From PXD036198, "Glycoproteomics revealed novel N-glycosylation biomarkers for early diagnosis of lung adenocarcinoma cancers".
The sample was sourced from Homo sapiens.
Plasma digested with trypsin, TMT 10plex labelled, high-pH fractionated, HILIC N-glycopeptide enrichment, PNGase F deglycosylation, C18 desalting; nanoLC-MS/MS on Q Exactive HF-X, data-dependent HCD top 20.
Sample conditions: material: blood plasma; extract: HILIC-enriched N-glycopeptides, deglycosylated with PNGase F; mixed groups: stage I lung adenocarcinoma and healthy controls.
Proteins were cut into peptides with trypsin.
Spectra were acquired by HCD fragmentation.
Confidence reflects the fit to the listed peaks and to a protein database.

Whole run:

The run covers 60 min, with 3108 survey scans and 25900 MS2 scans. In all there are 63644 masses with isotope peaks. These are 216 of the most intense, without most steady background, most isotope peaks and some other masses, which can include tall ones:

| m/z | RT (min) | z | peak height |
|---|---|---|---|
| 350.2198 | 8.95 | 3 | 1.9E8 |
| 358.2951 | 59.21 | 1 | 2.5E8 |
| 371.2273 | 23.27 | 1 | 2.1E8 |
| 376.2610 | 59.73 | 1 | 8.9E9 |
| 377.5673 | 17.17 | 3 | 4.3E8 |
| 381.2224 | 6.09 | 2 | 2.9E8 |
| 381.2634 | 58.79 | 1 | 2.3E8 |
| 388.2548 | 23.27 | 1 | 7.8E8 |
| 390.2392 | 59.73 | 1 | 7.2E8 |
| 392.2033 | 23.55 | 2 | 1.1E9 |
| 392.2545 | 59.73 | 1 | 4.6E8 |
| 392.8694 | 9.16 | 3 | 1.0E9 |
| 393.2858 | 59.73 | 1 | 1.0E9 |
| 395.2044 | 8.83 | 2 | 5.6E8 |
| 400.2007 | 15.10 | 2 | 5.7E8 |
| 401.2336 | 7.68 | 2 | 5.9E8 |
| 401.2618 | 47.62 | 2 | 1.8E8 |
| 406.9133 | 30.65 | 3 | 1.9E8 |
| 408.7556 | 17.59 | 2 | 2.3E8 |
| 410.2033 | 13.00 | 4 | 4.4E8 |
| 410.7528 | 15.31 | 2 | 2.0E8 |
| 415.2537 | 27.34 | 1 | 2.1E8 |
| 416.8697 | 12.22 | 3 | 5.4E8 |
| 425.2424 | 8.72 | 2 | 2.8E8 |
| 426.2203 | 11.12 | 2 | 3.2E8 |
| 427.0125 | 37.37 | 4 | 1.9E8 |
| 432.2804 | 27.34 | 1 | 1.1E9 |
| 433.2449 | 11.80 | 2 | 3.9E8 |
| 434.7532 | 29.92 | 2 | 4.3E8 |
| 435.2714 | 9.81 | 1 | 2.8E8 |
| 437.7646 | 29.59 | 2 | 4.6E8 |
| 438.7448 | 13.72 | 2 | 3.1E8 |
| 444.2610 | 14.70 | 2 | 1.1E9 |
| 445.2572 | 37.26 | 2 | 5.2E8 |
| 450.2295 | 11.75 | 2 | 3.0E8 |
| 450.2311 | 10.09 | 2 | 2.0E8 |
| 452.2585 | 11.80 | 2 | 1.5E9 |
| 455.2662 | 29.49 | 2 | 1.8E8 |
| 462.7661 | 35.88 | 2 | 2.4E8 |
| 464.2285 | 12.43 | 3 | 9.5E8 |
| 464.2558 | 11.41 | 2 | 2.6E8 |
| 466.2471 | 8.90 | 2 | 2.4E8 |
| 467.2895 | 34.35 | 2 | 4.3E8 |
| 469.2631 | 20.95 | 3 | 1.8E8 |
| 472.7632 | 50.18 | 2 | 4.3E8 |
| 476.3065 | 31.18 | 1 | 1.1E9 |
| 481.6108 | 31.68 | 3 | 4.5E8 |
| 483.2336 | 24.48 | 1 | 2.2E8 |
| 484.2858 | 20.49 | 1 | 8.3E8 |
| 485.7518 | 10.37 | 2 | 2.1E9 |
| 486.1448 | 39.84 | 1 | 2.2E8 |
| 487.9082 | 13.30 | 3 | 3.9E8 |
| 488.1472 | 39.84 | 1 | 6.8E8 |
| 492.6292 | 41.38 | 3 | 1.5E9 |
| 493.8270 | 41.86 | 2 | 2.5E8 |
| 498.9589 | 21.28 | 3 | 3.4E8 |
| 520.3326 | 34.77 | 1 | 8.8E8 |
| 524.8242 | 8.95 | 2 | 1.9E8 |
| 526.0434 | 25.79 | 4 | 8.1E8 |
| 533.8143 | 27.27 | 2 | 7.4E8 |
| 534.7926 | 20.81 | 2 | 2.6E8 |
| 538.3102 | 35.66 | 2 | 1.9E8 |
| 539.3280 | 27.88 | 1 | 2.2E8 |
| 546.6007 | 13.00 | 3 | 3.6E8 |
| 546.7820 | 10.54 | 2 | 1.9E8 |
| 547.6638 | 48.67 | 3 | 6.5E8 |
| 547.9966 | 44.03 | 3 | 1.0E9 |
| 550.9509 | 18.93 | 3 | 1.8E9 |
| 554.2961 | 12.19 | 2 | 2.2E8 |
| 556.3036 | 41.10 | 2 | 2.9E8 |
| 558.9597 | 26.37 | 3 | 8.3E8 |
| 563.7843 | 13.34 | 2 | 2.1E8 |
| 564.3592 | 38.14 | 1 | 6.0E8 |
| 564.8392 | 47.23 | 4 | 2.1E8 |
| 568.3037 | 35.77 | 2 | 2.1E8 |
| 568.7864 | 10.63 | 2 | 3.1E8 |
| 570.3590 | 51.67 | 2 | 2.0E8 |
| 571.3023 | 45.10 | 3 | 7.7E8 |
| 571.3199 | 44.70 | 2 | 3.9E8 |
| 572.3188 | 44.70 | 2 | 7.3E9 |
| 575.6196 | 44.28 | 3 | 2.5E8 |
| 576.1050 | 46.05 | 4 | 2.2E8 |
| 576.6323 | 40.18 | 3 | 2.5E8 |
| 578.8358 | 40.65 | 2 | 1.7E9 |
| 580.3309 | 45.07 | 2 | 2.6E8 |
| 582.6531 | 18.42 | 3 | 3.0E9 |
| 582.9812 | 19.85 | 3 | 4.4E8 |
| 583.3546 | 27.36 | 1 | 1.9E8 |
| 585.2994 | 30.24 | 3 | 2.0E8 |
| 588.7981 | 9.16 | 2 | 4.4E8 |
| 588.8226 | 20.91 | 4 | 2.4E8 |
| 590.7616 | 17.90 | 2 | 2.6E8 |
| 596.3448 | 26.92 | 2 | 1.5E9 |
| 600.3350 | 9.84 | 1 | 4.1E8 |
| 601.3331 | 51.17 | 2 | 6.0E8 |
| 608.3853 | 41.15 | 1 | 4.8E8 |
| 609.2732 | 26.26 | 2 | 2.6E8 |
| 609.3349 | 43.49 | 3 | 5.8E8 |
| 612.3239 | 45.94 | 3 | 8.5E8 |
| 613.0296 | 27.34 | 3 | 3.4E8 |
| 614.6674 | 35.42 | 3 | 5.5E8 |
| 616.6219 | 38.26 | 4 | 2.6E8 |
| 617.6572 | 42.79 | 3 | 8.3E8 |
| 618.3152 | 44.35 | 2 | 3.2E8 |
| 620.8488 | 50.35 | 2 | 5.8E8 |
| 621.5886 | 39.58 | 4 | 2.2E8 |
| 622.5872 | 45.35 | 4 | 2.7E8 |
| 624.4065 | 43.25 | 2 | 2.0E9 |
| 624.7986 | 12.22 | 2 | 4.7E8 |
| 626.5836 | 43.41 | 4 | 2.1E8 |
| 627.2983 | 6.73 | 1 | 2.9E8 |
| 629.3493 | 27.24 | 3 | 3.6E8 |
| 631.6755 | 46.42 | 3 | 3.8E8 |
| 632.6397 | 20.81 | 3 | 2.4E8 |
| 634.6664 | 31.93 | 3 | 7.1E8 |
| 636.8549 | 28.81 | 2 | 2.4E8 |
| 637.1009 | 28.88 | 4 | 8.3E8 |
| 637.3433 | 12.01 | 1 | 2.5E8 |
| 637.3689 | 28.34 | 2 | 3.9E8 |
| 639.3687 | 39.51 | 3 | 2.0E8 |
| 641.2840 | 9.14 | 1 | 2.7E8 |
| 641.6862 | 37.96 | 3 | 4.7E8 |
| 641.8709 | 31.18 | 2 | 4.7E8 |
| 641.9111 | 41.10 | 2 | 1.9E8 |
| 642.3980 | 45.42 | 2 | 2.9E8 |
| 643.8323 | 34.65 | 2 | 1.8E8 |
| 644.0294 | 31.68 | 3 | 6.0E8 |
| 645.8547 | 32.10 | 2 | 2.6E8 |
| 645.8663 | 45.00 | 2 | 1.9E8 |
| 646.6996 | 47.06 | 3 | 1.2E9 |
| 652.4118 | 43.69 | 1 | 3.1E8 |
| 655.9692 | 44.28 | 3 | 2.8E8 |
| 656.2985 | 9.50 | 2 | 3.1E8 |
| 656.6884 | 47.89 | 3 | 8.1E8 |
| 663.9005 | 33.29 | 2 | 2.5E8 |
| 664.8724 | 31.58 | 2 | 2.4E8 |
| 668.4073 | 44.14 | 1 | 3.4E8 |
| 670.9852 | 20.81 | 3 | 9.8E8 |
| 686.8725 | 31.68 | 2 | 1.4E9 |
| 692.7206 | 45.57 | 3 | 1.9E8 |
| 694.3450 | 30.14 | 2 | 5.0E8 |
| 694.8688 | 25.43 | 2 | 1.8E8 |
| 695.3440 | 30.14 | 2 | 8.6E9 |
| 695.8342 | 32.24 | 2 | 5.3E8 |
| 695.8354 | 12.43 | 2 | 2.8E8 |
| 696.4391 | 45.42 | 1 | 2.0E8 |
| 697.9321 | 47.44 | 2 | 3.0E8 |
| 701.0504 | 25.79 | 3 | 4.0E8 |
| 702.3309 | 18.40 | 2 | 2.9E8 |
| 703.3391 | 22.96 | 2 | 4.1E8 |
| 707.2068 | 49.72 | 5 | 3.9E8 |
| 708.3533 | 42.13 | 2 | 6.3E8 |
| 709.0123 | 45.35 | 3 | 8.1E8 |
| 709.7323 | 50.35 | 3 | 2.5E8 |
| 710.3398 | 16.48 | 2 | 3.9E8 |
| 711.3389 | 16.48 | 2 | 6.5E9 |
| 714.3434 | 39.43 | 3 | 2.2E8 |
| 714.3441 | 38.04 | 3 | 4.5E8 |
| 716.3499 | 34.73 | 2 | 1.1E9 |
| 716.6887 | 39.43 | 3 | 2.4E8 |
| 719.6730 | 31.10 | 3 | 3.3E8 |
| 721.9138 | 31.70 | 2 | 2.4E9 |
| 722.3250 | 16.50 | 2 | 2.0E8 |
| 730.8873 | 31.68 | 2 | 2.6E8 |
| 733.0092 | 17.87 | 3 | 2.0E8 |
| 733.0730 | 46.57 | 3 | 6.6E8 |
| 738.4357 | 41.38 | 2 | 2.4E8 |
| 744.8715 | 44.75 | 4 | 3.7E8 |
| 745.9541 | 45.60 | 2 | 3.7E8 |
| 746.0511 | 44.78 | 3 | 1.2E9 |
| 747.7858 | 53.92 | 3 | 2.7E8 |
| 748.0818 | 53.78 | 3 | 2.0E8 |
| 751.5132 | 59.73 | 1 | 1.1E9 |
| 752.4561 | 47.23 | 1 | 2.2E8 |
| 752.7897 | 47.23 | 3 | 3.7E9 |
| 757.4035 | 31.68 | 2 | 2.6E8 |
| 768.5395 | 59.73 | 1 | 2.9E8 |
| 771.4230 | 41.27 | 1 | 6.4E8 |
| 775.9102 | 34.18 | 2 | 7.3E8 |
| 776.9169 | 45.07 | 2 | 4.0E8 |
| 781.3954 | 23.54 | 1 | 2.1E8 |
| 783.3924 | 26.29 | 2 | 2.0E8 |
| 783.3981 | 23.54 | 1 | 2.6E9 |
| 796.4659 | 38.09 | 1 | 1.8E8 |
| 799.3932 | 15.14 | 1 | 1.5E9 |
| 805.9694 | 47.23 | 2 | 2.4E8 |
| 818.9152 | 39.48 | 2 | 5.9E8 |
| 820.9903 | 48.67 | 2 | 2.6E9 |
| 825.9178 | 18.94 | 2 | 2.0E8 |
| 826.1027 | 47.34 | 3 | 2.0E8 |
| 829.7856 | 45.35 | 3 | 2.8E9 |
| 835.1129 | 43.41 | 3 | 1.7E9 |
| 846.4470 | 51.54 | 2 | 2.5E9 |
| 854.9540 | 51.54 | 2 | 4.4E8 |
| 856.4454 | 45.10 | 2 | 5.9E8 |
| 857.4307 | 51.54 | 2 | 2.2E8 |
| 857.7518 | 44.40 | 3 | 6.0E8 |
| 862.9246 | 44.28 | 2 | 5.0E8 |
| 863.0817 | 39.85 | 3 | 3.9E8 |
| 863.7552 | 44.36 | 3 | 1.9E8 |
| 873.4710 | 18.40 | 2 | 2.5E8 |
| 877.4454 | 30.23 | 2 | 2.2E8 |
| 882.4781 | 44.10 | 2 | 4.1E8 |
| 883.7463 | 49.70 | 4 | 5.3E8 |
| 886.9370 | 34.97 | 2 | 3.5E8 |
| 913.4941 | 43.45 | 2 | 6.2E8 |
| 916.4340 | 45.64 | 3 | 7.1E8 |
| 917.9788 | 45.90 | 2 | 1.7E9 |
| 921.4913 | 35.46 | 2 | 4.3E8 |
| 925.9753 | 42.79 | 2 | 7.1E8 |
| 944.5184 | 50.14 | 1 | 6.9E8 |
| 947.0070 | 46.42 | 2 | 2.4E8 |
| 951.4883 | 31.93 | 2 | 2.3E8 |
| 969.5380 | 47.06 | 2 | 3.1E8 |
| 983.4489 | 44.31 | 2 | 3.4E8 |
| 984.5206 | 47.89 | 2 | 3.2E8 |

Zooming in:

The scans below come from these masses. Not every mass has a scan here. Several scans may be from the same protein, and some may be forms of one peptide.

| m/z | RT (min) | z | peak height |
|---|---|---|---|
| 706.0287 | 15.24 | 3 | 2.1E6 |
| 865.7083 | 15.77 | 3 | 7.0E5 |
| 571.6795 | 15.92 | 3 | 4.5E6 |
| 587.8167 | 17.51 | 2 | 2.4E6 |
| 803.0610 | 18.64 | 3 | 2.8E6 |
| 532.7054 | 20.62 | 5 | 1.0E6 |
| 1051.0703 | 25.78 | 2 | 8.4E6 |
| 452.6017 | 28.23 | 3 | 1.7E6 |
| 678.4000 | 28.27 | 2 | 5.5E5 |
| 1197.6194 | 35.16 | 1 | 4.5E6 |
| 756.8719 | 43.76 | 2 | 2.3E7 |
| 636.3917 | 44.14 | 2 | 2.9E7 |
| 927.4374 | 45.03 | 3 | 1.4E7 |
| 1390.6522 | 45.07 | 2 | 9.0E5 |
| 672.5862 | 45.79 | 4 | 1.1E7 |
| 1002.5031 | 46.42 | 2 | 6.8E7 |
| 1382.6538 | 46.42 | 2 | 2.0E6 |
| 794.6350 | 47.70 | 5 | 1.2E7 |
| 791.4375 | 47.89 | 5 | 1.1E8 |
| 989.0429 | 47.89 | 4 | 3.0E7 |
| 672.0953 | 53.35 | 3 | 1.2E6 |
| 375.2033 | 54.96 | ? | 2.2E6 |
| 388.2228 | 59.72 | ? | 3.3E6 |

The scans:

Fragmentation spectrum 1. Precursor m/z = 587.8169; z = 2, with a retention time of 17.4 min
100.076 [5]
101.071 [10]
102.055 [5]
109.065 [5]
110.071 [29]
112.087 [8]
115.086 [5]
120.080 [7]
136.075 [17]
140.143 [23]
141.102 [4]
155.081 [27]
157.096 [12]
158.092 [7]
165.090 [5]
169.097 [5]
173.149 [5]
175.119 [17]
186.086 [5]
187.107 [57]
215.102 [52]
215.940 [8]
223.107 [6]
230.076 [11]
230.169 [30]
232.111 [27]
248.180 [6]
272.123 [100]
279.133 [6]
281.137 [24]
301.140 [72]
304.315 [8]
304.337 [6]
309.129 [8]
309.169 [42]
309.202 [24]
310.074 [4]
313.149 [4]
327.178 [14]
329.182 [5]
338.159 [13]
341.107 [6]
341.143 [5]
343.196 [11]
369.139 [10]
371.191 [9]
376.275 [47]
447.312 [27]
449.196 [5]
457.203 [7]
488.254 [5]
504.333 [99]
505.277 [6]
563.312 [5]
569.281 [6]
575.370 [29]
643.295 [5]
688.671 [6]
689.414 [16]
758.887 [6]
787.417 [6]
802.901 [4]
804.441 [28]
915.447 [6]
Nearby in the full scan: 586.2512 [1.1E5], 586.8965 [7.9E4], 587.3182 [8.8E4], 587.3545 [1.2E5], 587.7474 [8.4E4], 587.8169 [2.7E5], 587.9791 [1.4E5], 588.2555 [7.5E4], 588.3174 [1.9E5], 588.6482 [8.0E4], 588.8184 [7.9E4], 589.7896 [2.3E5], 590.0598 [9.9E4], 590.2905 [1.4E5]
Peptide candidates:
1) DVGVDNAGAK(tmt) 99%
Source protein: Maltose/maltodextrin-binding periplasmic protein (malE, P0AEX9, Escherichia coli)
Labelled peaks:
VG internal	157.096
NA-CO internal	158.092
NA internal	186.086
a2	187.107
b2	215.102
DN internal	230.076
whole tag	230.169
b3	272.123
a4	343.196
b4	371.191
y1	376.275
y2	447.312
y3	504.333
y4	575.370
y5	689.414
y6-NH3	787.417
y6	804.441

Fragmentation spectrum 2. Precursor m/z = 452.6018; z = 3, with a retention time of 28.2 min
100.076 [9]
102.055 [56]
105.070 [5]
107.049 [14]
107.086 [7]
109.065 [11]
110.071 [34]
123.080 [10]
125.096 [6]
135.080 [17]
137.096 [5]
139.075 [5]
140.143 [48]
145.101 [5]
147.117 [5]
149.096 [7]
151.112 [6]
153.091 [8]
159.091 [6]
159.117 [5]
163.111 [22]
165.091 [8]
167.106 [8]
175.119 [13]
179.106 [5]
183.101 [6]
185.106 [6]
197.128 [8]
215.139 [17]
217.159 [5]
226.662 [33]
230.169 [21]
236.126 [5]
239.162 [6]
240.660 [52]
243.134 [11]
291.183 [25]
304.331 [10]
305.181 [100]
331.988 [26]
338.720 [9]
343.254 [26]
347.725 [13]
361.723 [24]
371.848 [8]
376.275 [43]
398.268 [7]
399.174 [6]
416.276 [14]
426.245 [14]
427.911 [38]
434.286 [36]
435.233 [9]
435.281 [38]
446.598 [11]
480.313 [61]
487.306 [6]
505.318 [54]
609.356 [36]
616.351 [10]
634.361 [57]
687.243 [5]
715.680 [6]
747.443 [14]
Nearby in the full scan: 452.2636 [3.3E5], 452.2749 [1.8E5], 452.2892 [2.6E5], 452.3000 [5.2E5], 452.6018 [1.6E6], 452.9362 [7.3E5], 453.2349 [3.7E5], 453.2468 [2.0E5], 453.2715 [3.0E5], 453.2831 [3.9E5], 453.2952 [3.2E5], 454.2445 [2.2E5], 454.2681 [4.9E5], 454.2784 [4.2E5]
Peptide candidates:
1) (tmt)-LHELQ(deam)EK(tmt) 99%
Source protein: Apolipoprotein A-I (APOA1, P02647)
Labelled peaks:
immonium E	102.055
immonium H	110.071
EL-CO internal	215.139
whole tag	230.169
b2²⁺	240.660
EL internal	243.134
b3²⁺	305.181
b1	343.254
b4²⁺	361.723
y1	376.275
b5²⁺	426.245
parent-H2O³⁺	446.598
b2	480.313
y2-H2O	487.306
y2	505.318
b3	609.356
y3-H2O	616.351
y3	634.361
y4	747.443

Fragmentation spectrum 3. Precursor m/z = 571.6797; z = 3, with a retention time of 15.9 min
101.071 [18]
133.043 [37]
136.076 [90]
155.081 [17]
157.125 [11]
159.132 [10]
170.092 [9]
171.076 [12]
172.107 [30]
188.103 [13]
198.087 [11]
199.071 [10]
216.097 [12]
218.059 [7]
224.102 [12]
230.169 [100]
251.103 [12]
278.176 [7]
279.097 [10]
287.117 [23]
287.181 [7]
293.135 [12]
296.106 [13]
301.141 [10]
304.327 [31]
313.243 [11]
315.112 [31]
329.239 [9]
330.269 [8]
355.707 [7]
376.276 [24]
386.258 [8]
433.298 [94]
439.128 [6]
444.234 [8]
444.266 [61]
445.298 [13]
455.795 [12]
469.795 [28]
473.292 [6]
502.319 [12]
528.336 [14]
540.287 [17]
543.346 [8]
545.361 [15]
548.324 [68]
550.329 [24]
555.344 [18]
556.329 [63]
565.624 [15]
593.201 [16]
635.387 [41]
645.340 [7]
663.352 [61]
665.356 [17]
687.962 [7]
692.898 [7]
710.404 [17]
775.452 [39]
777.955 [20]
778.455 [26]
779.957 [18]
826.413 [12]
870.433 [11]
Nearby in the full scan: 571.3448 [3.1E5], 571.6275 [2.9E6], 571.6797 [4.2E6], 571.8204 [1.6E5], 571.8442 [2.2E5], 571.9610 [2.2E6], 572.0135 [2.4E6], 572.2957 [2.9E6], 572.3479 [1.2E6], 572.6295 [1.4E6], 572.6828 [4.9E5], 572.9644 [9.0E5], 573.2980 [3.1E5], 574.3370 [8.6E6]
Peptide candidates:
1) (tmt)-VDHK(tmt)PSNTK(tmt) 95%
Source protein: Immunoglobulin heavy constant gamma 2 (IGHG2, P01859) (or a close relative)
Labelled peaks:
whole tag	230.169
y3-H2O²⁺	287.181
b1	329.239
y1	376.276
b2	444.266
b4²⁺	469.795
y7²⁺	635.387
y8²⁺	692.898
y5	775.452

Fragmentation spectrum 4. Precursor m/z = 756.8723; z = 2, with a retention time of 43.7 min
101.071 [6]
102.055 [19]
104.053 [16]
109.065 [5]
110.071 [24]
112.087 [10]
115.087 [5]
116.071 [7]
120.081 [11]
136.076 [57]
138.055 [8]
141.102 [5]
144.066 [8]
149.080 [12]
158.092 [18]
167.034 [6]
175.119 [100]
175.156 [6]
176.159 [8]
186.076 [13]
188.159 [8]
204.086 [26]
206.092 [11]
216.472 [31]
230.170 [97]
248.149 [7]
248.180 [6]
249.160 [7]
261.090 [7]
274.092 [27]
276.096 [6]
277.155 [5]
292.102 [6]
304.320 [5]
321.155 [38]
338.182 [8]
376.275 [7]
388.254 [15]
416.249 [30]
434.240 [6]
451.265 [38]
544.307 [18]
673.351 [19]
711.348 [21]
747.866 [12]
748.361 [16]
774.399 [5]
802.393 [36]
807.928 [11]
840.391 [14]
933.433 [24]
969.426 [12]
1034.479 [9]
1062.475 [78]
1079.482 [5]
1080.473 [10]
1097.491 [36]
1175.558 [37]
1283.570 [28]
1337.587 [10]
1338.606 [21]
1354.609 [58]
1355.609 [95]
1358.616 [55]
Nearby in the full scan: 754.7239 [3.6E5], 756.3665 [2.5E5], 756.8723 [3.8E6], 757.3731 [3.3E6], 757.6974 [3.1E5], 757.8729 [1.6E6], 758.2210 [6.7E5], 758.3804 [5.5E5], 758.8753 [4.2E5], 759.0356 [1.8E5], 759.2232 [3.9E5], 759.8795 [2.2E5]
Peptide candidates:
1) (tmt)-WQEEMELYR 99%
Source protein: Apolipoprotein A-I (APOA1, P02647)
Labelled peaks:
immonium Q	101.071
immonium E	102.055
immonium M	104.053
immonium R-NH3	112.087
immonium Y	136.076
y1-NH3	158.092
y1	175.119
whole tag	230.170
LY-CO internal	249.160
EM internal	261.090
LY internal	277.155
y2-NH3	321.155
y2	338.182
a1	388.254
b1	416.249
y3-NH3	434.240
y3	451.265
b2	544.307
b3	673.351
y5	711.348
parent-H2O²⁺	747.866
parent-NH3²⁺	748.361
a4	774.399
b4	802.393
y6	840.391
b5	933.433
y7	969.426
a6	1034.479
b6	1062.475
y8-H2O	1079.482
y8-NH3	1080.473
y8	1097.491
b7	1175.558

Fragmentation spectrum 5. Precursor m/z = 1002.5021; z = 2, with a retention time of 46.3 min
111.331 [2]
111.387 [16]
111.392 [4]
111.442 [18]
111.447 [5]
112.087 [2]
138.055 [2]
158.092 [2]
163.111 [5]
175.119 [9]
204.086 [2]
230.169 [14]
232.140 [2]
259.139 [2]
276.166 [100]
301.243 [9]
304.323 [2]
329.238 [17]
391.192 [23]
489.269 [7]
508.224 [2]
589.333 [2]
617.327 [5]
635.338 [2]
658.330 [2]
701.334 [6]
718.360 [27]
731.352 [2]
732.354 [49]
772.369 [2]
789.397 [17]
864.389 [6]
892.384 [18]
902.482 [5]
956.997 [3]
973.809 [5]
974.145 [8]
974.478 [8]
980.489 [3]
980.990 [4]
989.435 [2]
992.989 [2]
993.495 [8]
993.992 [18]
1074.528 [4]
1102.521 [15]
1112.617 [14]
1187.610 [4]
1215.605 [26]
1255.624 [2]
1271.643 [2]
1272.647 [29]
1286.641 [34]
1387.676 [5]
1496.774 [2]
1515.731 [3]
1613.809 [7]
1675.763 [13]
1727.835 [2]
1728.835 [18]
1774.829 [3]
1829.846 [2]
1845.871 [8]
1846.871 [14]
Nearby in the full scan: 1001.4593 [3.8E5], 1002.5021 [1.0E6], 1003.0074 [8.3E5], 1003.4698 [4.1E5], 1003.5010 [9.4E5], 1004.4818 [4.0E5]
Peptide candidates:
1) (tmt)-VC(cam)QDC(cam)PLLAPLN(deam)DTR isolated at M+2 55%
2) (tmt)-VC(cam)QDC(cam)PLLAPLNDTR isolated at M+3 35%
Source protein: Alpha-2-HS-glycoprotein (AHSG, P02765)
Labelled peaks, taking the likeliest candidate:
immonium R-NH3	112.087
y1-NH3	158.092
y1	175.119
whole tag	230.169
y2-NH3	259.139
y2	276.166
a1	301.243
b1	329.238
y3	391.192
b2	489.269
a3	589.333
b3	617.327
b4	732.354
a5	864.389
b5	892.384
b6	989.435
parent-NH3²⁺	992.989
parent-NH3²⁺+i	993.495
parent-NH3²⁺+2i	993.992
a7	1074.528
b7	1102.521
a8	1187.610
b8	1215.605
b9	1286.641
b11	1496.774

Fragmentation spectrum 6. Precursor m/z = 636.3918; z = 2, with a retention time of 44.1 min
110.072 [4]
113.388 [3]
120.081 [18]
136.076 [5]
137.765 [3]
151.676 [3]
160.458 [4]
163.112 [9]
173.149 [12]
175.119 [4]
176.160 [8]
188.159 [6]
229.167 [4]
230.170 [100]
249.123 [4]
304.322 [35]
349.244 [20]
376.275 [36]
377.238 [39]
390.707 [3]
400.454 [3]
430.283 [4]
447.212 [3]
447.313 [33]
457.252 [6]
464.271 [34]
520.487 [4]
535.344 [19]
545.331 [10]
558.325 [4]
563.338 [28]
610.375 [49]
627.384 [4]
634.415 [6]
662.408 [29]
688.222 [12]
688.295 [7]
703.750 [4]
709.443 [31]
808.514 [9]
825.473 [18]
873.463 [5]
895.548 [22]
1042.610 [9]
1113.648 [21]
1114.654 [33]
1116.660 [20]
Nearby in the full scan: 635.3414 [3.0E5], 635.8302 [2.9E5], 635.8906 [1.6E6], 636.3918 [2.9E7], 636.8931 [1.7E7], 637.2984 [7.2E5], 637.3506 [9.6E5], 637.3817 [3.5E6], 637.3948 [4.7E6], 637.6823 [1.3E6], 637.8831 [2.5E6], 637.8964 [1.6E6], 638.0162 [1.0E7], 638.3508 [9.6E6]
Peptide candidates:
1) (tmt)-FSVVYAK(tmt) 99%
Source protein: Alpha-2-HS-glycoprotein (AHSG, P02765)
Labelled peaks:
immonium F	120.081
immonium Y	136.076
whole tag	230.170
a1	349.244
y1	376.275
b1	377.238
y2-NH3	430.283
y2	447.313
b2	464.271
a3	535.344
b3-H2O	545.331
b3	563.338
y3	610.375
parent-H2O²⁺	627.384
a4	634.415
b4	662.408
y4	709.443
y5	808.514
b5	825.473
y6	895.548

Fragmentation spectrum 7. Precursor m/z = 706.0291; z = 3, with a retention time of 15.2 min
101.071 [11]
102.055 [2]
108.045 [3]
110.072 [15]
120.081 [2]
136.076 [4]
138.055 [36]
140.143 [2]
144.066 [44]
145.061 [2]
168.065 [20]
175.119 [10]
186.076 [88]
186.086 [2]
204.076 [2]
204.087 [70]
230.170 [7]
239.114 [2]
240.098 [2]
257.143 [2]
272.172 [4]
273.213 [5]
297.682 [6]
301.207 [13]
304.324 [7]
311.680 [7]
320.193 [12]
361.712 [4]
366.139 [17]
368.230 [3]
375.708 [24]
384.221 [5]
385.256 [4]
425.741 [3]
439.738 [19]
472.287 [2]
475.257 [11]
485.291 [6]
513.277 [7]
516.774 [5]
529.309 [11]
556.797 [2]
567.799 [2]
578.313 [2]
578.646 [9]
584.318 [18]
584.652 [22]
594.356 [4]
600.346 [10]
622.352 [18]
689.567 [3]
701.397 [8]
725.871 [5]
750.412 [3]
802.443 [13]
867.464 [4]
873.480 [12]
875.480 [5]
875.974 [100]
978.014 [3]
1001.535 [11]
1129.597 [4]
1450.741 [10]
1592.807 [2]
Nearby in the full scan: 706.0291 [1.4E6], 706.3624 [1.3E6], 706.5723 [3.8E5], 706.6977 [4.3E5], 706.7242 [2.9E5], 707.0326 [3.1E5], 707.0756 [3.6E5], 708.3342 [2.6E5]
Peptide candidates:
1) (tmt)-APSHQQATTAGSPLR and O-linked sugar of composition HexNAc1Hex1 (+365.132 Da), position not fixed by the fragments 90%
Source protein: Coagulation factor V (F5, P12259)
Labelled peaks:
immonium Q	101.071
immonium H	110.072
HexNAc fragment	138.055
HexNAc fragment	144.066
GS internal	145.061
HexNAc-2H2O	168.065
y1	175.119
HexNAc-H2O	186.076
HexNAc	204.087
whole tag	230.170
a1	273.213
b1	301.207
b4²⁺	311.680
HexHexNAc	366.139
y3-NH3	368.230
b5²⁺	375.708
y3	385.256
b6²⁺	439.738
y4	472.287
b7²⁺	475.257
b3	485.291
b8-H2O²⁺	516.774
y5	529.309
Y0³⁺	584.318
Y0³⁺+i	584.652
a4	594.356
y6	600.346
b4	622.352
y7	701.397
y14²⁺	725.871
b5	750.412
y8	802.443
y9	873.480
Y0²⁺	875.974
y10	1001.535
y11	1129.597
y14	1450.741

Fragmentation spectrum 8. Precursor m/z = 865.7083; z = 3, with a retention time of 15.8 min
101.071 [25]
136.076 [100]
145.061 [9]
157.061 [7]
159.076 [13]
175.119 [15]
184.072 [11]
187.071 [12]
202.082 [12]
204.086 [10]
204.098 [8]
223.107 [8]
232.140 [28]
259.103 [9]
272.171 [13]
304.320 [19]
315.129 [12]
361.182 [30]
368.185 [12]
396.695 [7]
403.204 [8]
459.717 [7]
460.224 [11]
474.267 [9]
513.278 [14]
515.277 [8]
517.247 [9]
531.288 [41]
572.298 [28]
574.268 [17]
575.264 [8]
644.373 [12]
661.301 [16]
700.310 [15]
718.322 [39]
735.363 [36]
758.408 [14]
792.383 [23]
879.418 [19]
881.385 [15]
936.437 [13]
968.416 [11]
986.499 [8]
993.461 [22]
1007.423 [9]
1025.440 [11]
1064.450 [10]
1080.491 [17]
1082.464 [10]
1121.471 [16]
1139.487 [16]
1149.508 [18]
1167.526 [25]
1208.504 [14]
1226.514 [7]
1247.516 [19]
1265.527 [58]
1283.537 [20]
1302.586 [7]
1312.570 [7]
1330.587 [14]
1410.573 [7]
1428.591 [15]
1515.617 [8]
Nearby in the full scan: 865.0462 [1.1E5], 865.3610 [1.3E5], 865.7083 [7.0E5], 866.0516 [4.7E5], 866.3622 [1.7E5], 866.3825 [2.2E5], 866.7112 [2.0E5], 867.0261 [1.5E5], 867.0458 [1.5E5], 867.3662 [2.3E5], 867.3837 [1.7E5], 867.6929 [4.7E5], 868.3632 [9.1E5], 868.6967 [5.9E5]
Peptide candidates:
1) (tmt)-GGGGGGYGSGGSSYGS(-h2o)GGGSYGSGGGGGGGR 75%
2) (tmt)-GGGGGGYGSGGSS(-h2o)YGSGGGSYGSGGGGGGGR 5%
Source protein: Keratin, type II cytoskeletal 1 (KRT1, P04264) (or a close relative), a common contaminant, if the peptide is right
Labelled peaks, taking the likeliest candidate:
immonium Y	136.076
GS internal	145.061
y1	175.119
GS(-h2o)G internal	184.072
GSG internal	202.082
y2	232.140
GSGG internal	259.103
y5	403.204
y6	460.224
b5	515.277
y7	517.247
b6	572.298
y8	574.268
y9	661.301
y10-H2O	700.310
y10	718.322
b7	735.363
b8	792.383
b9	879.418
y11	881.385
b10	936.437
y12	968.416
b11	993.461
y13-H2O	1007.423
y13	1025.440
y14-H2O	1064.450
b12	1080.491
y14	1082.464
y15-H2O	1121.471
y15	1139.487
b13-H2O	1149.508
b13	1167.526
y16	1208.504
y17-H2O	1247.516
y17	1265.527
a14	1302.586
b14-H2O	1312.570
b14	1330.587
y18-H2O	1410.573
y18	1428.591
y19	1515.617

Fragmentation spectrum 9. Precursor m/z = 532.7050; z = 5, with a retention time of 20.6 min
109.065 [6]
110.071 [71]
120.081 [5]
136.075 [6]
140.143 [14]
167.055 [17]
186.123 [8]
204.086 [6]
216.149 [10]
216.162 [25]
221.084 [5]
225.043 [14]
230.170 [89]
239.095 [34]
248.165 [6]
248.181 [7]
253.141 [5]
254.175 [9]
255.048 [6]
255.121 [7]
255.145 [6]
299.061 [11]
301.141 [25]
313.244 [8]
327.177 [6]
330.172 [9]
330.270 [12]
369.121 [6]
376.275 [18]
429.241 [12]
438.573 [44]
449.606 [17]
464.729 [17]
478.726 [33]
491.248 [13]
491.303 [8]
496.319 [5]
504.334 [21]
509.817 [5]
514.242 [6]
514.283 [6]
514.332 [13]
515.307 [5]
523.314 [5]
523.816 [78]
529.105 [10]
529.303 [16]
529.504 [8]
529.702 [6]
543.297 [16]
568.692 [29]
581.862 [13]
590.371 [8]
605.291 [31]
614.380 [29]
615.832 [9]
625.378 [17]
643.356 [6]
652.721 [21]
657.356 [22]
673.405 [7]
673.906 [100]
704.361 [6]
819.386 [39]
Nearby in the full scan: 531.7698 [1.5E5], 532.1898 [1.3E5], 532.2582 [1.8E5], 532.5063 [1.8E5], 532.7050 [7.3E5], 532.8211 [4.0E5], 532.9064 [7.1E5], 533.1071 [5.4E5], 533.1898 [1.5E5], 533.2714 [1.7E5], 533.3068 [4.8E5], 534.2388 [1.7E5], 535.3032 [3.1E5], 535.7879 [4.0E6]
Peptide candidates:
1) (tmt)-TC(cam)NVDHK(tmt)PSNTK(tmt)VDK(tmt) 99%
Source protein: Immunoglobulin heavy constant gamma 2 (IGHG2, P01859) (or a close relative)
Labelled peaks:
immonium H	110.071
whole tag	230.170
y1	376.275
b7³⁺	438.573
y8³⁺	449.606
b6²⁺	478.726
b2	491.248
y2	491.303
parent-H2O⁵⁺	529.105
parent-NH3⁵⁺	529.303
parent-NH3⁵⁺+i	529.504
parent-NH3⁵⁺+2i	529.702
y9³⁺	568.692
y6²⁺	581.862
y3	590.371
b3	605.291
y10³⁺	614.380
y7²⁺	625.378
y11³⁺	652.721
b7²⁺	657.356
TK(tmt)VD internal	673.405
y8²⁺	673.906
b4	704.361
b5	819.386

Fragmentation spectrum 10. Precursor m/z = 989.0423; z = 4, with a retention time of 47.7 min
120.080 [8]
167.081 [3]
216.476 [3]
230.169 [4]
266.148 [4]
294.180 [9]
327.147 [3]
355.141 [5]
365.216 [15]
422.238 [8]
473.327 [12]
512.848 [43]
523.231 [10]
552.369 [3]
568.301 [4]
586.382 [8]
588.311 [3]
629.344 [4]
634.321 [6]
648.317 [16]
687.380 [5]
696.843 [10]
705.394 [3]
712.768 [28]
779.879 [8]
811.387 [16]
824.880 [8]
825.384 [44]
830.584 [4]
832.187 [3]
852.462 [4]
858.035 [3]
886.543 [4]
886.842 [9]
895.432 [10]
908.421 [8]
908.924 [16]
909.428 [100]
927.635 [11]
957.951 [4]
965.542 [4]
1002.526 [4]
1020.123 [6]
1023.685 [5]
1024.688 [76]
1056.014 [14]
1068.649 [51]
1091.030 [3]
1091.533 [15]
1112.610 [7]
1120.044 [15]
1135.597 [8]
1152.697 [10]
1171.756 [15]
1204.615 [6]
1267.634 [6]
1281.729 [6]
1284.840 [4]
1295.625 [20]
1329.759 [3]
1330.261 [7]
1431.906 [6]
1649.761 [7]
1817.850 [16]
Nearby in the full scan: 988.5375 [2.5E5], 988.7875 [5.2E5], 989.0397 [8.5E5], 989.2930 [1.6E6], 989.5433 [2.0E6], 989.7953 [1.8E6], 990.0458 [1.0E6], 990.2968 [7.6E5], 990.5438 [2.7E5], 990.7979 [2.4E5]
Peptide candidates:
1) (tmt)-K(tmt)C(cam)C(cam)VEC(cam)PPC(cam)PAPPVAGPSVFLFPPK(tmt)PK(tmt) 99%
Source protein: Immunoglobulin heavy constant gamma 2 (IGHG2, P01859)
Labelled peaks:
immonium F	120.080
whole tag	230.169
PAP internal	266.148
PPV internal	294.180
C(cam)PP internal	355.141
APPV internal	365.216
PPVAG internal	422.238
y2	473.327
y5²⁺	512.848
PPC(cam)PA internal	523.231
PPK(tmt) internal	552.369
b5²⁺	568.301
y6²⁺	586.382
b6²⁺	648.317
b7²⁺	696.843
y16³⁺	712.768
b9²⁺	825.384
y3	830.584
y11²⁺	858.035
y12²⁺	886.543
y21³⁺	886.842
b11²⁺	909.428
y4	927.635
b12²⁺	957.951
y15²⁺	1020.123
y5	1024.688
b14²⁺	1056.014
y16²⁺	1068.649
b15²⁺	1091.533
b16²⁺	1120.044
b5	1135.597
y18²⁺	1152.697
y6	1171.756
a6	1267.634
y7	1284.840
b6	1295.625
y21²⁺	1329.759
y21²⁺+i	1330.261
y8	1431.906
b9	1649.761
b11	1817.850

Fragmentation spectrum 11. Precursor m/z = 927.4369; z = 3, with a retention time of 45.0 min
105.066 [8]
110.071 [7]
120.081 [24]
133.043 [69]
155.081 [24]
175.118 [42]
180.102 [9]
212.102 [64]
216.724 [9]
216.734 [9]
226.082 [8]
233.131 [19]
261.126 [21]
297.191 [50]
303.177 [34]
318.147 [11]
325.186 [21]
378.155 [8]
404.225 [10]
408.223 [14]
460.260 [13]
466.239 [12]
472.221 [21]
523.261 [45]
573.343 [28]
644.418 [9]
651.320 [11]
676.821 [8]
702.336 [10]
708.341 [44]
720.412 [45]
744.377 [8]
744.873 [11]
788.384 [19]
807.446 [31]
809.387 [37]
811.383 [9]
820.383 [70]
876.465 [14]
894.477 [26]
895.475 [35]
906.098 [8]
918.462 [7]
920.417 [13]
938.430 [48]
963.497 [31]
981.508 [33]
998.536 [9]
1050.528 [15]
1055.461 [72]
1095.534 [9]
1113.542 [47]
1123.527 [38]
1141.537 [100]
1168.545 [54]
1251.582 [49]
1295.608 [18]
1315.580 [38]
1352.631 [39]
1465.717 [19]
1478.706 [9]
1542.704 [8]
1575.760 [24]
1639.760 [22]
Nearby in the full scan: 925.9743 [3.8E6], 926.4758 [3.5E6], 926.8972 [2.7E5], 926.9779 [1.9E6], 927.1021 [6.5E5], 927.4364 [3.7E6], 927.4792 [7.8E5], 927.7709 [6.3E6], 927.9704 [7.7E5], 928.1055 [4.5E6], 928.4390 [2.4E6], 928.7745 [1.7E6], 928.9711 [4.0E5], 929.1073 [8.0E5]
Peptide candidates:
1) (tmt)-TELFSSSC(cam)PGGIM(ox)LN(deam)ETGQGYQR isolated at M+2 70%
2) (tmt)-TELFSSSC(cam)PGGIM(ox)LNETGQGYQR isolated at M+3 15%
Source protein: Apolipoprotein M (APOM, O95445)
Labelled peaks, taking the likeliest candidate:
immonium F	120.081
immonium C(cam)	133.043
PG internal	155.081
y1	175.118
PGG internal	212.102
IM(ox)-CO internal	233.131
IM(ox) internal	261.126
y2	303.177
GIM(ox) internal	318.147
PGGI internal	325.186
b2	460.260
y3	466.239
PGGIM(ox) internal	472.221
y4	523.261
b3	573.343
y5	651.320
y6	708.341
b4	720.412
b5	807.446
y7	809.387
b6-H2O	876.465
b6	894.477
b6+i	895.475
y8-H2O	920.417
y8	938.430
b7-H2O	963.497
b7	981.508
a8	1113.542
b8-H2O	1123.527
b8	1141.537
b10	1295.608
b11	1352.631
b12	1465.717

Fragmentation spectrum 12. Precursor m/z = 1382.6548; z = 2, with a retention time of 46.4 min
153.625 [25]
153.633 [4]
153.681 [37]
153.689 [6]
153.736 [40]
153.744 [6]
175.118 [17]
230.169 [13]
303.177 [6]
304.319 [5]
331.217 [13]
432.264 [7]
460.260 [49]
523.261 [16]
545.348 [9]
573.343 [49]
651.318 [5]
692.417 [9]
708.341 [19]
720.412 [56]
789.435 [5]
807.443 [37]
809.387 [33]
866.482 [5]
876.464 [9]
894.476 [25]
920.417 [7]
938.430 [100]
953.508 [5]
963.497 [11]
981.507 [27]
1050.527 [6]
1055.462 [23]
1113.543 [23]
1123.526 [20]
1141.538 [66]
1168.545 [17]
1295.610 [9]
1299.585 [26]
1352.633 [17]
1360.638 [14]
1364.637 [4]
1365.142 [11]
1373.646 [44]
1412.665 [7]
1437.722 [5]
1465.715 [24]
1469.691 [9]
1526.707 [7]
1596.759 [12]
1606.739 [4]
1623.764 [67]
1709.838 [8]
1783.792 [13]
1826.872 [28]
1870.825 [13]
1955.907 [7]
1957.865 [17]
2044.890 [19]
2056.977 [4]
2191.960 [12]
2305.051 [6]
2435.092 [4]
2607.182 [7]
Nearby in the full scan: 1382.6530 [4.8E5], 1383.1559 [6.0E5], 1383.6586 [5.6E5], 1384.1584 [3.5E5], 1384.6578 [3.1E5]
Peptide candidates:
1) (tmt)-TELFSSSC(cam)PGGIMLN(deam)ETGQGYQR isolated at M+2 80%
2) (tmt)-TELFSSSC(cam)PGGIMLNETGQGYQR isolated at M+3 5%
Source protein: Apolipoprotein M (APOM, O95445)
Labelled peaks, taking the likeliest candidate:
y1	175.118
whole tag	230.169
y2	303.177
b1	331.217
a2	432.264
b2	460.260
y4	523.261
a3	545.348
b3	573.343
y5	651.318
a4	692.417
y6	708.341
b4	720.412
b5-H2O	789.435
b5	807.443
y7	809.387
a6	866.482
b6-H2O	876.464
b6	894.476
y8-H2O	920.417
y8	938.430
a7	953.508
b7-H2O	963.497
b7	981.507
a8	1113.543
b8-H2O	1123.526
b8	1141.538
b10	1295.610
b11	1352.633
a12	1437.722
b12	1465.715
b13	1596.759
b14	1709.838

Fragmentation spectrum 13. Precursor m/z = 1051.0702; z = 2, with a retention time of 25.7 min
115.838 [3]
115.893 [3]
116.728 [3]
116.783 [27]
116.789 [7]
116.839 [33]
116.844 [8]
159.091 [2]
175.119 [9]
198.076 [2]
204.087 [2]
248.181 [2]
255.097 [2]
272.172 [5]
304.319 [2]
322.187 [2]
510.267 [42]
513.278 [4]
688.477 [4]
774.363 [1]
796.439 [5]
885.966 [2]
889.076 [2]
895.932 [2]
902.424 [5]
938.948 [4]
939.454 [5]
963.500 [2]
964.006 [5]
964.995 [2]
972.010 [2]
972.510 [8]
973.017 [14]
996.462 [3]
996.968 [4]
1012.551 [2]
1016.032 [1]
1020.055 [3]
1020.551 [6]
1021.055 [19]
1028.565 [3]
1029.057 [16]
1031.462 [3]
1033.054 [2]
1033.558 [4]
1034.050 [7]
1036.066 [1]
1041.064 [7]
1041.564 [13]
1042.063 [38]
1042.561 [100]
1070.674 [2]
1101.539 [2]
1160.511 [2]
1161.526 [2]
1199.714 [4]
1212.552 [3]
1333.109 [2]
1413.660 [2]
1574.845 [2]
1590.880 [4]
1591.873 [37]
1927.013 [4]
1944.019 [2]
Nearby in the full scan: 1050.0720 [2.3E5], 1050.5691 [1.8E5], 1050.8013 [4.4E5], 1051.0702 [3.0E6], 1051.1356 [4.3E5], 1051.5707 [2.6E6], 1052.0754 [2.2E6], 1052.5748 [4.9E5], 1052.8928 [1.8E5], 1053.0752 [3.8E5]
Peptide candidates:
1) (tmt)-TK(tmt)PREEQFN(deam)STFR isolated at M+2 70%
Source protein: Immunoglobulin heavy constant gamma 2 (IGHG2, P01859), if the peptide is right
Labelled peaks:
y1	175.119
y2	322.187
y4	510.267
b2	688.477
parent-H2O²⁺	1041.064
parent-NH3²⁺	1041.564
parent-NH3²⁺+i	1042.063
parent-NH3²⁺+2i	1042.561
b5	1070.674
b6	1199.714

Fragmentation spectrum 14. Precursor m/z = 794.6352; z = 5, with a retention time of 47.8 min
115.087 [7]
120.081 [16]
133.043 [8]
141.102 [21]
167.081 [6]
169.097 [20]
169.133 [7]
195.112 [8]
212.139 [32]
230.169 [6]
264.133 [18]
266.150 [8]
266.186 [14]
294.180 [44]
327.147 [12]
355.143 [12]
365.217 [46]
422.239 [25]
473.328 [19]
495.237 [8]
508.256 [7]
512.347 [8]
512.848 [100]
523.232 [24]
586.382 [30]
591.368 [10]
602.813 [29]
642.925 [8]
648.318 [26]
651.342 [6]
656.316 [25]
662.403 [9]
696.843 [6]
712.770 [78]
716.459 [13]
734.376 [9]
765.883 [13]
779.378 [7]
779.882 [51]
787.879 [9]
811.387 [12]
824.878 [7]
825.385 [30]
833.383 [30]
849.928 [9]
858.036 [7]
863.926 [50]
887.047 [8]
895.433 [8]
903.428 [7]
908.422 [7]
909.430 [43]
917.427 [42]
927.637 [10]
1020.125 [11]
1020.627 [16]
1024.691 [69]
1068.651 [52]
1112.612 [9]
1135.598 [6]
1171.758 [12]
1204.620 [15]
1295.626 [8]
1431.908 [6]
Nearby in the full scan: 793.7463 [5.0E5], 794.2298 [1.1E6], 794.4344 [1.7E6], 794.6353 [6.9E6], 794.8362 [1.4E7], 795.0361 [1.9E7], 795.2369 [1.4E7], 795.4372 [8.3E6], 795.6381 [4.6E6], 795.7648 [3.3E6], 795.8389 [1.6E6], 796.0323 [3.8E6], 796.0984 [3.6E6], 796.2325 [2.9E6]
Peptide candidates:
1) (tmt)-K(tmt)C(cam)C(cam)VEC(cam)PP(ox)C(cam)PAPPVAGPSVFLFPPK(tmt)PK(tmt) 35%
2) (tmt)-K(tmt)C(cam)C(cam)VEC(cam)PPC(cam)P(ox)APPVAGPSVFLFPPK(tmt)PK(tmt) 35%
Source protein: Immunoglobulin heavy constant gamma 2 (IGHG2, P01859), if the peptide is right
Labelled peaks, taking the likeliest candidate:
immonium F	120.081
immonium C(cam)	133.043
PA-CO internal	141.102
PA internal	169.097
PP internal	195.112
whole tag	230.169
PAP internal	266.150
PPV internal	294.180
APPV internal	365.217
PPVAG internal	422.239
y2	473.328
y5²⁺	512.848
y6²⁺	586.382
y12³⁺	591.368
y7²⁺	642.925
b6²⁺	648.318
b7²⁺	696.843
y16³⁺	712.770
y8²⁺	716.459
b9²⁺	833.383
y11²⁺	858.036
b11-H2O²⁺	908.422
b11²⁺	917.427
y4	927.637
y15²⁺	1020.125
y15²⁺+i	1020.627
y5	1024.691
y16²⁺	1068.651
b5	1135.598
y6	1171.758
b6	1295.626
y8	1431.908

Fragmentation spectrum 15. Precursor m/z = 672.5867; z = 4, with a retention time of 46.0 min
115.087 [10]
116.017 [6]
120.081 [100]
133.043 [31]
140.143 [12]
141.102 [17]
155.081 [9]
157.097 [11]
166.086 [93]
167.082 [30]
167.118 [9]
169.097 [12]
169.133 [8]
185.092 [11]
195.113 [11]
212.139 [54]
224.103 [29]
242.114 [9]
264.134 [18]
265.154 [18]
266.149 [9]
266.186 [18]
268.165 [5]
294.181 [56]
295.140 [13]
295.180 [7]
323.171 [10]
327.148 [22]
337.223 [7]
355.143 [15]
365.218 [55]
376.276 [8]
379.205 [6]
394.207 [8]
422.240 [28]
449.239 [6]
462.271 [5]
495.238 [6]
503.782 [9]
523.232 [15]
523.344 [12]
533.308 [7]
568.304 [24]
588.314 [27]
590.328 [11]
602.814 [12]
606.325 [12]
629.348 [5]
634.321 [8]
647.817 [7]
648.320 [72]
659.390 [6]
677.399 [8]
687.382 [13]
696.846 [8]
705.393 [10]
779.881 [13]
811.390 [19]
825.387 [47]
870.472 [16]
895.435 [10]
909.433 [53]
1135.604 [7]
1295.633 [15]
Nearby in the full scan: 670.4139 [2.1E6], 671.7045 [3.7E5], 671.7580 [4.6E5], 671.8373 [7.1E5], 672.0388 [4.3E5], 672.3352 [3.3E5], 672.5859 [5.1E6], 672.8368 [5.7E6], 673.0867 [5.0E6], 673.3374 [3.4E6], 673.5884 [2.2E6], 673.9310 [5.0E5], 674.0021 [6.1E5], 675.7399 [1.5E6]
Against scan 10, this peptide measures about 1265.82 Da lighter. The peaks in common include scan 10's b5, b5²⁺, b6, b6²⁺, b7²⁺, b9²⁺ and b11²⁺. Moved by the same mass: that scan's y8 to 166.086 (y1 here).
Peptide candidates:
1) (tmt)-K(tmt)C(cam)C(cam)VEC(cam)PPC(cam)PAPPVAGPSVF 90%
Source protein: Immunoglobulin heavy constant gamma 2 (IGHG2, P01859)
Labelled peaks:
immonium F	120.081
immonium C(cam)	133.043
y1	166.086
GPS-H2O internal	224.103
GPS internal	242.114
y2	265.154
PAP internal	266.149
PVA internal	268.165
PPV internal	294.181
C(cam)PP internal	355.143
APPV internal	365.218
PPVAG internal	422.240
y4	449.239
PAPPV internal	462.271
b4²⁺	503.782
PPC(cam)PA internal	523.232
PAPPVA internal	533.308
b5²⁺	568.304
b6²⁺	648.320
b7²⁺	696.846
b9²⁺	825.387
y9	870.472
b11²⁺	909.433
b5	1135.604
b6	1295.633

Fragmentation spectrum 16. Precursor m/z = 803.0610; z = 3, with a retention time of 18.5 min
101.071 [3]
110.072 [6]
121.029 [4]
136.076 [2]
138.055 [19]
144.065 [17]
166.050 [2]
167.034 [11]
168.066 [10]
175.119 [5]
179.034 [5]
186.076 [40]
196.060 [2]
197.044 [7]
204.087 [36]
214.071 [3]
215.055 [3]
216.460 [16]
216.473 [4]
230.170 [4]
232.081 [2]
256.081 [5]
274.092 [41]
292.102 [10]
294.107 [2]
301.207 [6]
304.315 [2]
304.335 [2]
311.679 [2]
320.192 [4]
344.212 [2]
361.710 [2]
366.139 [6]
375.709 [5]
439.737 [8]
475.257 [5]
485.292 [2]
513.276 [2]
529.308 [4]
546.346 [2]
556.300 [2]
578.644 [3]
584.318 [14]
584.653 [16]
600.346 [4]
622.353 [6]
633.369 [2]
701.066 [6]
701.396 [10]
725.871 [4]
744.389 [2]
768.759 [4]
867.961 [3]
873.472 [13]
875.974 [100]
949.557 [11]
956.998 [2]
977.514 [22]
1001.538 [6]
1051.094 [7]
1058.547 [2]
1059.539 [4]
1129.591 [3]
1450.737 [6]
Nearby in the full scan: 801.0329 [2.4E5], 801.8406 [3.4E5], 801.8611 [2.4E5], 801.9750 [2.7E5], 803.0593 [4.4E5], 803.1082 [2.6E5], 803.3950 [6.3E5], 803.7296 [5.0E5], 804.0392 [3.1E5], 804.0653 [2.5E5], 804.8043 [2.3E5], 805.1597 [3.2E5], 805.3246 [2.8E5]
Peptide candidates:
1) (tmt)-APSHQQATTAGSPLR + O-linked sugar of composition HexNAc1Hex1NeuAc1 (+656.228 Da) (site open) 90%
Source protein: Coagulation factor V (F5, P12259)
Labelled peaks:
immonium Q	101.071
immonium H	110.072
HexNAc fragment	138.055
HexNAc fragment	144.065
HexNAc-2H2O	168.066
y1	175.119
HexNAc-H2O	186.076
HexNAc	204.087
whole tag	230.170
NeuAc-H2O	274.092
NeuAc	292.102
b1	301.207
b4²⁺	311.679
HexHexNAc	366.139
b5²⁺	375.709
b6²⁺	439.737
b7²⁺	475.257
b3	485.292
y5	529.308
y11-H2O²⁺	556.300
Y0³⁺	584.318
Y0³⁺+i	584.653
y6	600.346
b4	622.353
y7	701.396
y14²⁺	725.871
y9	873.472
Y0²⁺	875.974
Y1²⁺	977.514
y10	1001.538
y11	1129.591
y14	1450.737

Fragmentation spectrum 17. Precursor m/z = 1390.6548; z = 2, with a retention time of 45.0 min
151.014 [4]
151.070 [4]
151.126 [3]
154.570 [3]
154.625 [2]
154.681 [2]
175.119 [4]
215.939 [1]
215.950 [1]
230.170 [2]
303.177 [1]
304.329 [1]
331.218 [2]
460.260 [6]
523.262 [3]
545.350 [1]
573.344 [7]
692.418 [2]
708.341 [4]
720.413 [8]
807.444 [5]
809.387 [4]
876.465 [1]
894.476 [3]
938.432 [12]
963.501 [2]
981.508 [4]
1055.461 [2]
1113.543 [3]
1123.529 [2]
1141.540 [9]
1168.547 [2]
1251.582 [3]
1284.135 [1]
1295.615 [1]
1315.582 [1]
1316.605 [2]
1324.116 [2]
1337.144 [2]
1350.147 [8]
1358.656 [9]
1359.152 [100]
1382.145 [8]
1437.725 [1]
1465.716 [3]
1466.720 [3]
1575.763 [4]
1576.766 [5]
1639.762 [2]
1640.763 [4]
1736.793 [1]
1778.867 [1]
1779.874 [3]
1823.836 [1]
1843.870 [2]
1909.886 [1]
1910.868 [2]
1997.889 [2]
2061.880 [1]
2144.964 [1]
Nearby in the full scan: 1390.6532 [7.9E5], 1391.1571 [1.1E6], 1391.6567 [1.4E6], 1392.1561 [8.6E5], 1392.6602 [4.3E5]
Peptide candidates:
1) (tmt)-TELFSSSC(cam)PGGIM(ox)LN(deam)ETGQGYQR isolated at M+2 65%
2) (tmt)-TELFSSSC(cam)PGGIM(ox)LNETGQGYQR isolated at M+3 25%
Source protein: Apolipoprotein M (APOM, O95445)
Labelled peaks, taking the likeliest candidate:
y1	175.119
whole tag	230.170
y2	303.177
b1	331.218
b2	460.260
y4	523.262
a3	545.350
b3	573.344
a4	692.418
y6	708.341
b4	720.413
b5	807.444
y7	809.387
b6-H2O	876.465
b6	894.476
y8	938.432
b7-H2O	963.501
b7	981.508
a8	1113.543
b8-H2O	1123.529
b8	1141.540
b10	1295.615
a12	1437.725
b12	1465.716
b12+i	1466.720
b15-NH3	1823.836

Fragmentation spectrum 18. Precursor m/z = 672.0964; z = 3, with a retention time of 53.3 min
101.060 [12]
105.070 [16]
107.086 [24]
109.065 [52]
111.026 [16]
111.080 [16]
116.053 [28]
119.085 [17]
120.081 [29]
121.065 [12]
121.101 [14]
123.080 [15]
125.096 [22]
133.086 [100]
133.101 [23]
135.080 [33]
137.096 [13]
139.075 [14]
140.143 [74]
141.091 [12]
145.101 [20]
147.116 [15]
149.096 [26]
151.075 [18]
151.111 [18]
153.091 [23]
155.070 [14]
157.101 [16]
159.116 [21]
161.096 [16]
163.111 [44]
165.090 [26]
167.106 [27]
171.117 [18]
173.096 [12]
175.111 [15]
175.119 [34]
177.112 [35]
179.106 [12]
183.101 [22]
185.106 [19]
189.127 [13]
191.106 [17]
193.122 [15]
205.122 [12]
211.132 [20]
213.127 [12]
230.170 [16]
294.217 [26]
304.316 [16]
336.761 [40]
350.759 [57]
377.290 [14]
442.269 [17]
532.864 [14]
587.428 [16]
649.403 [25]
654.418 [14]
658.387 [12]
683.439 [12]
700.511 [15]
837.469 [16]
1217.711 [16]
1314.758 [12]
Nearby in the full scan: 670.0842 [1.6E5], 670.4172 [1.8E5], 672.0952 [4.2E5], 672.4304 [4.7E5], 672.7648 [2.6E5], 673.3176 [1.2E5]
Peptide candidates:
1) (tmt)-K(tmt)LPPGLLAN(deam)FTLLR isolated at M+2 25%
2) (tmt)-K(tmt)LPPGLLANFTLLR isolated at M+3 10%
Source protein: Leucine-rich alpha-2-glycoprotein (LRG1, P02750), if the peptide is right
Labelled peaks, taking the likeliest candidate:
immonium F	120.081
y1	175.119
whole tag	230.170
b1²⁺	294.217
b2²⁺	350.759
b6²⁺	532.864
b1	587.428
y5	649.403
b2	700.511

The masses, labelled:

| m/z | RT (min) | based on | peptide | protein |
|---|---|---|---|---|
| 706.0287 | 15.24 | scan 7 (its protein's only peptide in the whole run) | (tmt)-APSHQQATTAGSPLR with O-linked sugar of composition HexNAc1Hex1 (+365.132 Da); the site is not settled | F5 (rests on one peptide) |
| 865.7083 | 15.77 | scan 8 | (tmt)-GGGGGGYGSGGSSYGS(-h2o)GGGSYGSGGGGGGGR (uncertain) | KRT1 (or a close relative), a contaminant, if the peptide is right |
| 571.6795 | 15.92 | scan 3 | (tmt)-VDHK(tmt)PSNTK(tmt) | IGHG2 (or a close relative) |
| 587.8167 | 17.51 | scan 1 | DVGVDNAGAK(tmt) | malE |
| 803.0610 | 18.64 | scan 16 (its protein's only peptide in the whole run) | (tmt)-APSHQQATTAGSPLR, carrying O-linked sugar of composition HexNAc1Hex1NeuAc1 (+656.228 Da) at an undetermined site | F5 (rests on one peptide) |
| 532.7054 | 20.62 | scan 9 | (tmt)-TC(cam)NVDHK(tmt)PSNTK(tmt)VDK(tmt) | IGHG2 (or a close relative) |
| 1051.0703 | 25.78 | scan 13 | (tmt)-TK(tmt)PREEQFN(deam)STFR isolated at M+2 (uncertain) | IGHG2, if the peptide is right |
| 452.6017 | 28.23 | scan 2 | (tmt)-LHELQ(deam)EK(tmt) | APOA1 |
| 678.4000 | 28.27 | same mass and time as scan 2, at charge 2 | (tmt)-LHELQ(deam)EK(tmt) | APOA1 |
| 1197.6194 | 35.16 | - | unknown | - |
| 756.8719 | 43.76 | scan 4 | (tmt)-WQEEMELYR | APOA1 |
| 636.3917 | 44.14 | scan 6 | (tmt)-FSVVYAK(tmt) | AHSG |
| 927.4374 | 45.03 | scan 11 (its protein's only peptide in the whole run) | (tmt)-TELFSSSC(cam)PGGIM(ox)LN(deam)ETGQGYQR isolated at M+2 (uncertain) | APOM (rests on one peptide) |
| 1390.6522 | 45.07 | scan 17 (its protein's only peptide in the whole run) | (tmt)-TELFSSSC(cam)PGGIM(ox)LN(deam)ETGQGYQR isolated at M+2 (uncertain) | APOM (rests on one peptide) |
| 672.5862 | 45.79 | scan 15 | (tmt)-K(tmt)C(cam)C(cam)VEC(cam)PPC(cam)PAPPVAGPSVF | IGHG2 |
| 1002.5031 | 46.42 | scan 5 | (tmt)-VC(cam)QDC(cam)PLLAPLN(deam)DTR isolated at M+2 (uncertain) | AHSG |
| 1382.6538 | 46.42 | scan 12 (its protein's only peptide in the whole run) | (tmt)-TELFSSSC(cam)PGGIMLN(deam)ETGQGYQR isolated at M+2 (uncertain) | APOM (rests on one peptide) |
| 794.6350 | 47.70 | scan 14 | (tmt)-K(tmt)C(cam)C(cam)VEC(cam)PP(ox)C(cam)PAPPVAGPSVFLFPPK(tmt)PK(tmt) (only a guess) | IGHG2, if the peptide is right |
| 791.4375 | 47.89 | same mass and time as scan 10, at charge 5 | (tmt)-K(tmt)C(cam)C(cam)VEC(cam)PPC(cam)PAPPVAGPSVFLFPPK(tmt)PK(tmt) | IGHG2 |
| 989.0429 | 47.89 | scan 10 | (tmt)-K(tmt)C(cam)C(cam)VEC(cam)PPC(cam)PAPPVAGPSVFLFPPK(tmt)PK(tmt) | IGHG2 |
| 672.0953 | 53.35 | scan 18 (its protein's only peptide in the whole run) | (tmt)-K(tmt)LPPGLLAN(deam)FTLLR isolated at M+2 (only a guess) | LRG1, if the peptide is right (rests on one peptide) |
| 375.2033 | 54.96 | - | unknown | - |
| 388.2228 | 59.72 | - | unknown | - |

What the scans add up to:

- Scans 2 and 4: 2 peptides of Apolipoprotein A-I (APOA1, P02647). These scans cover residues 132-140 and 158-164 of its 267 residues.
- Scans 3, 9, 10 and 15: 4 peptides of Immunoglobulin heavy constant gamma 2 (IGHG2, P01859). These scans cover residues 82-96 and 101-127 of its 395 residues. 2 of the peptides could also come from a close relative. Scans 13 and 14 may belong here too.
- Scans 5 and 6: 2 peptides of Alpha-2-HS-glycoprotein (AHSG, P02765). These scans cover residues 125-131 and 145-159 of its 367 residues.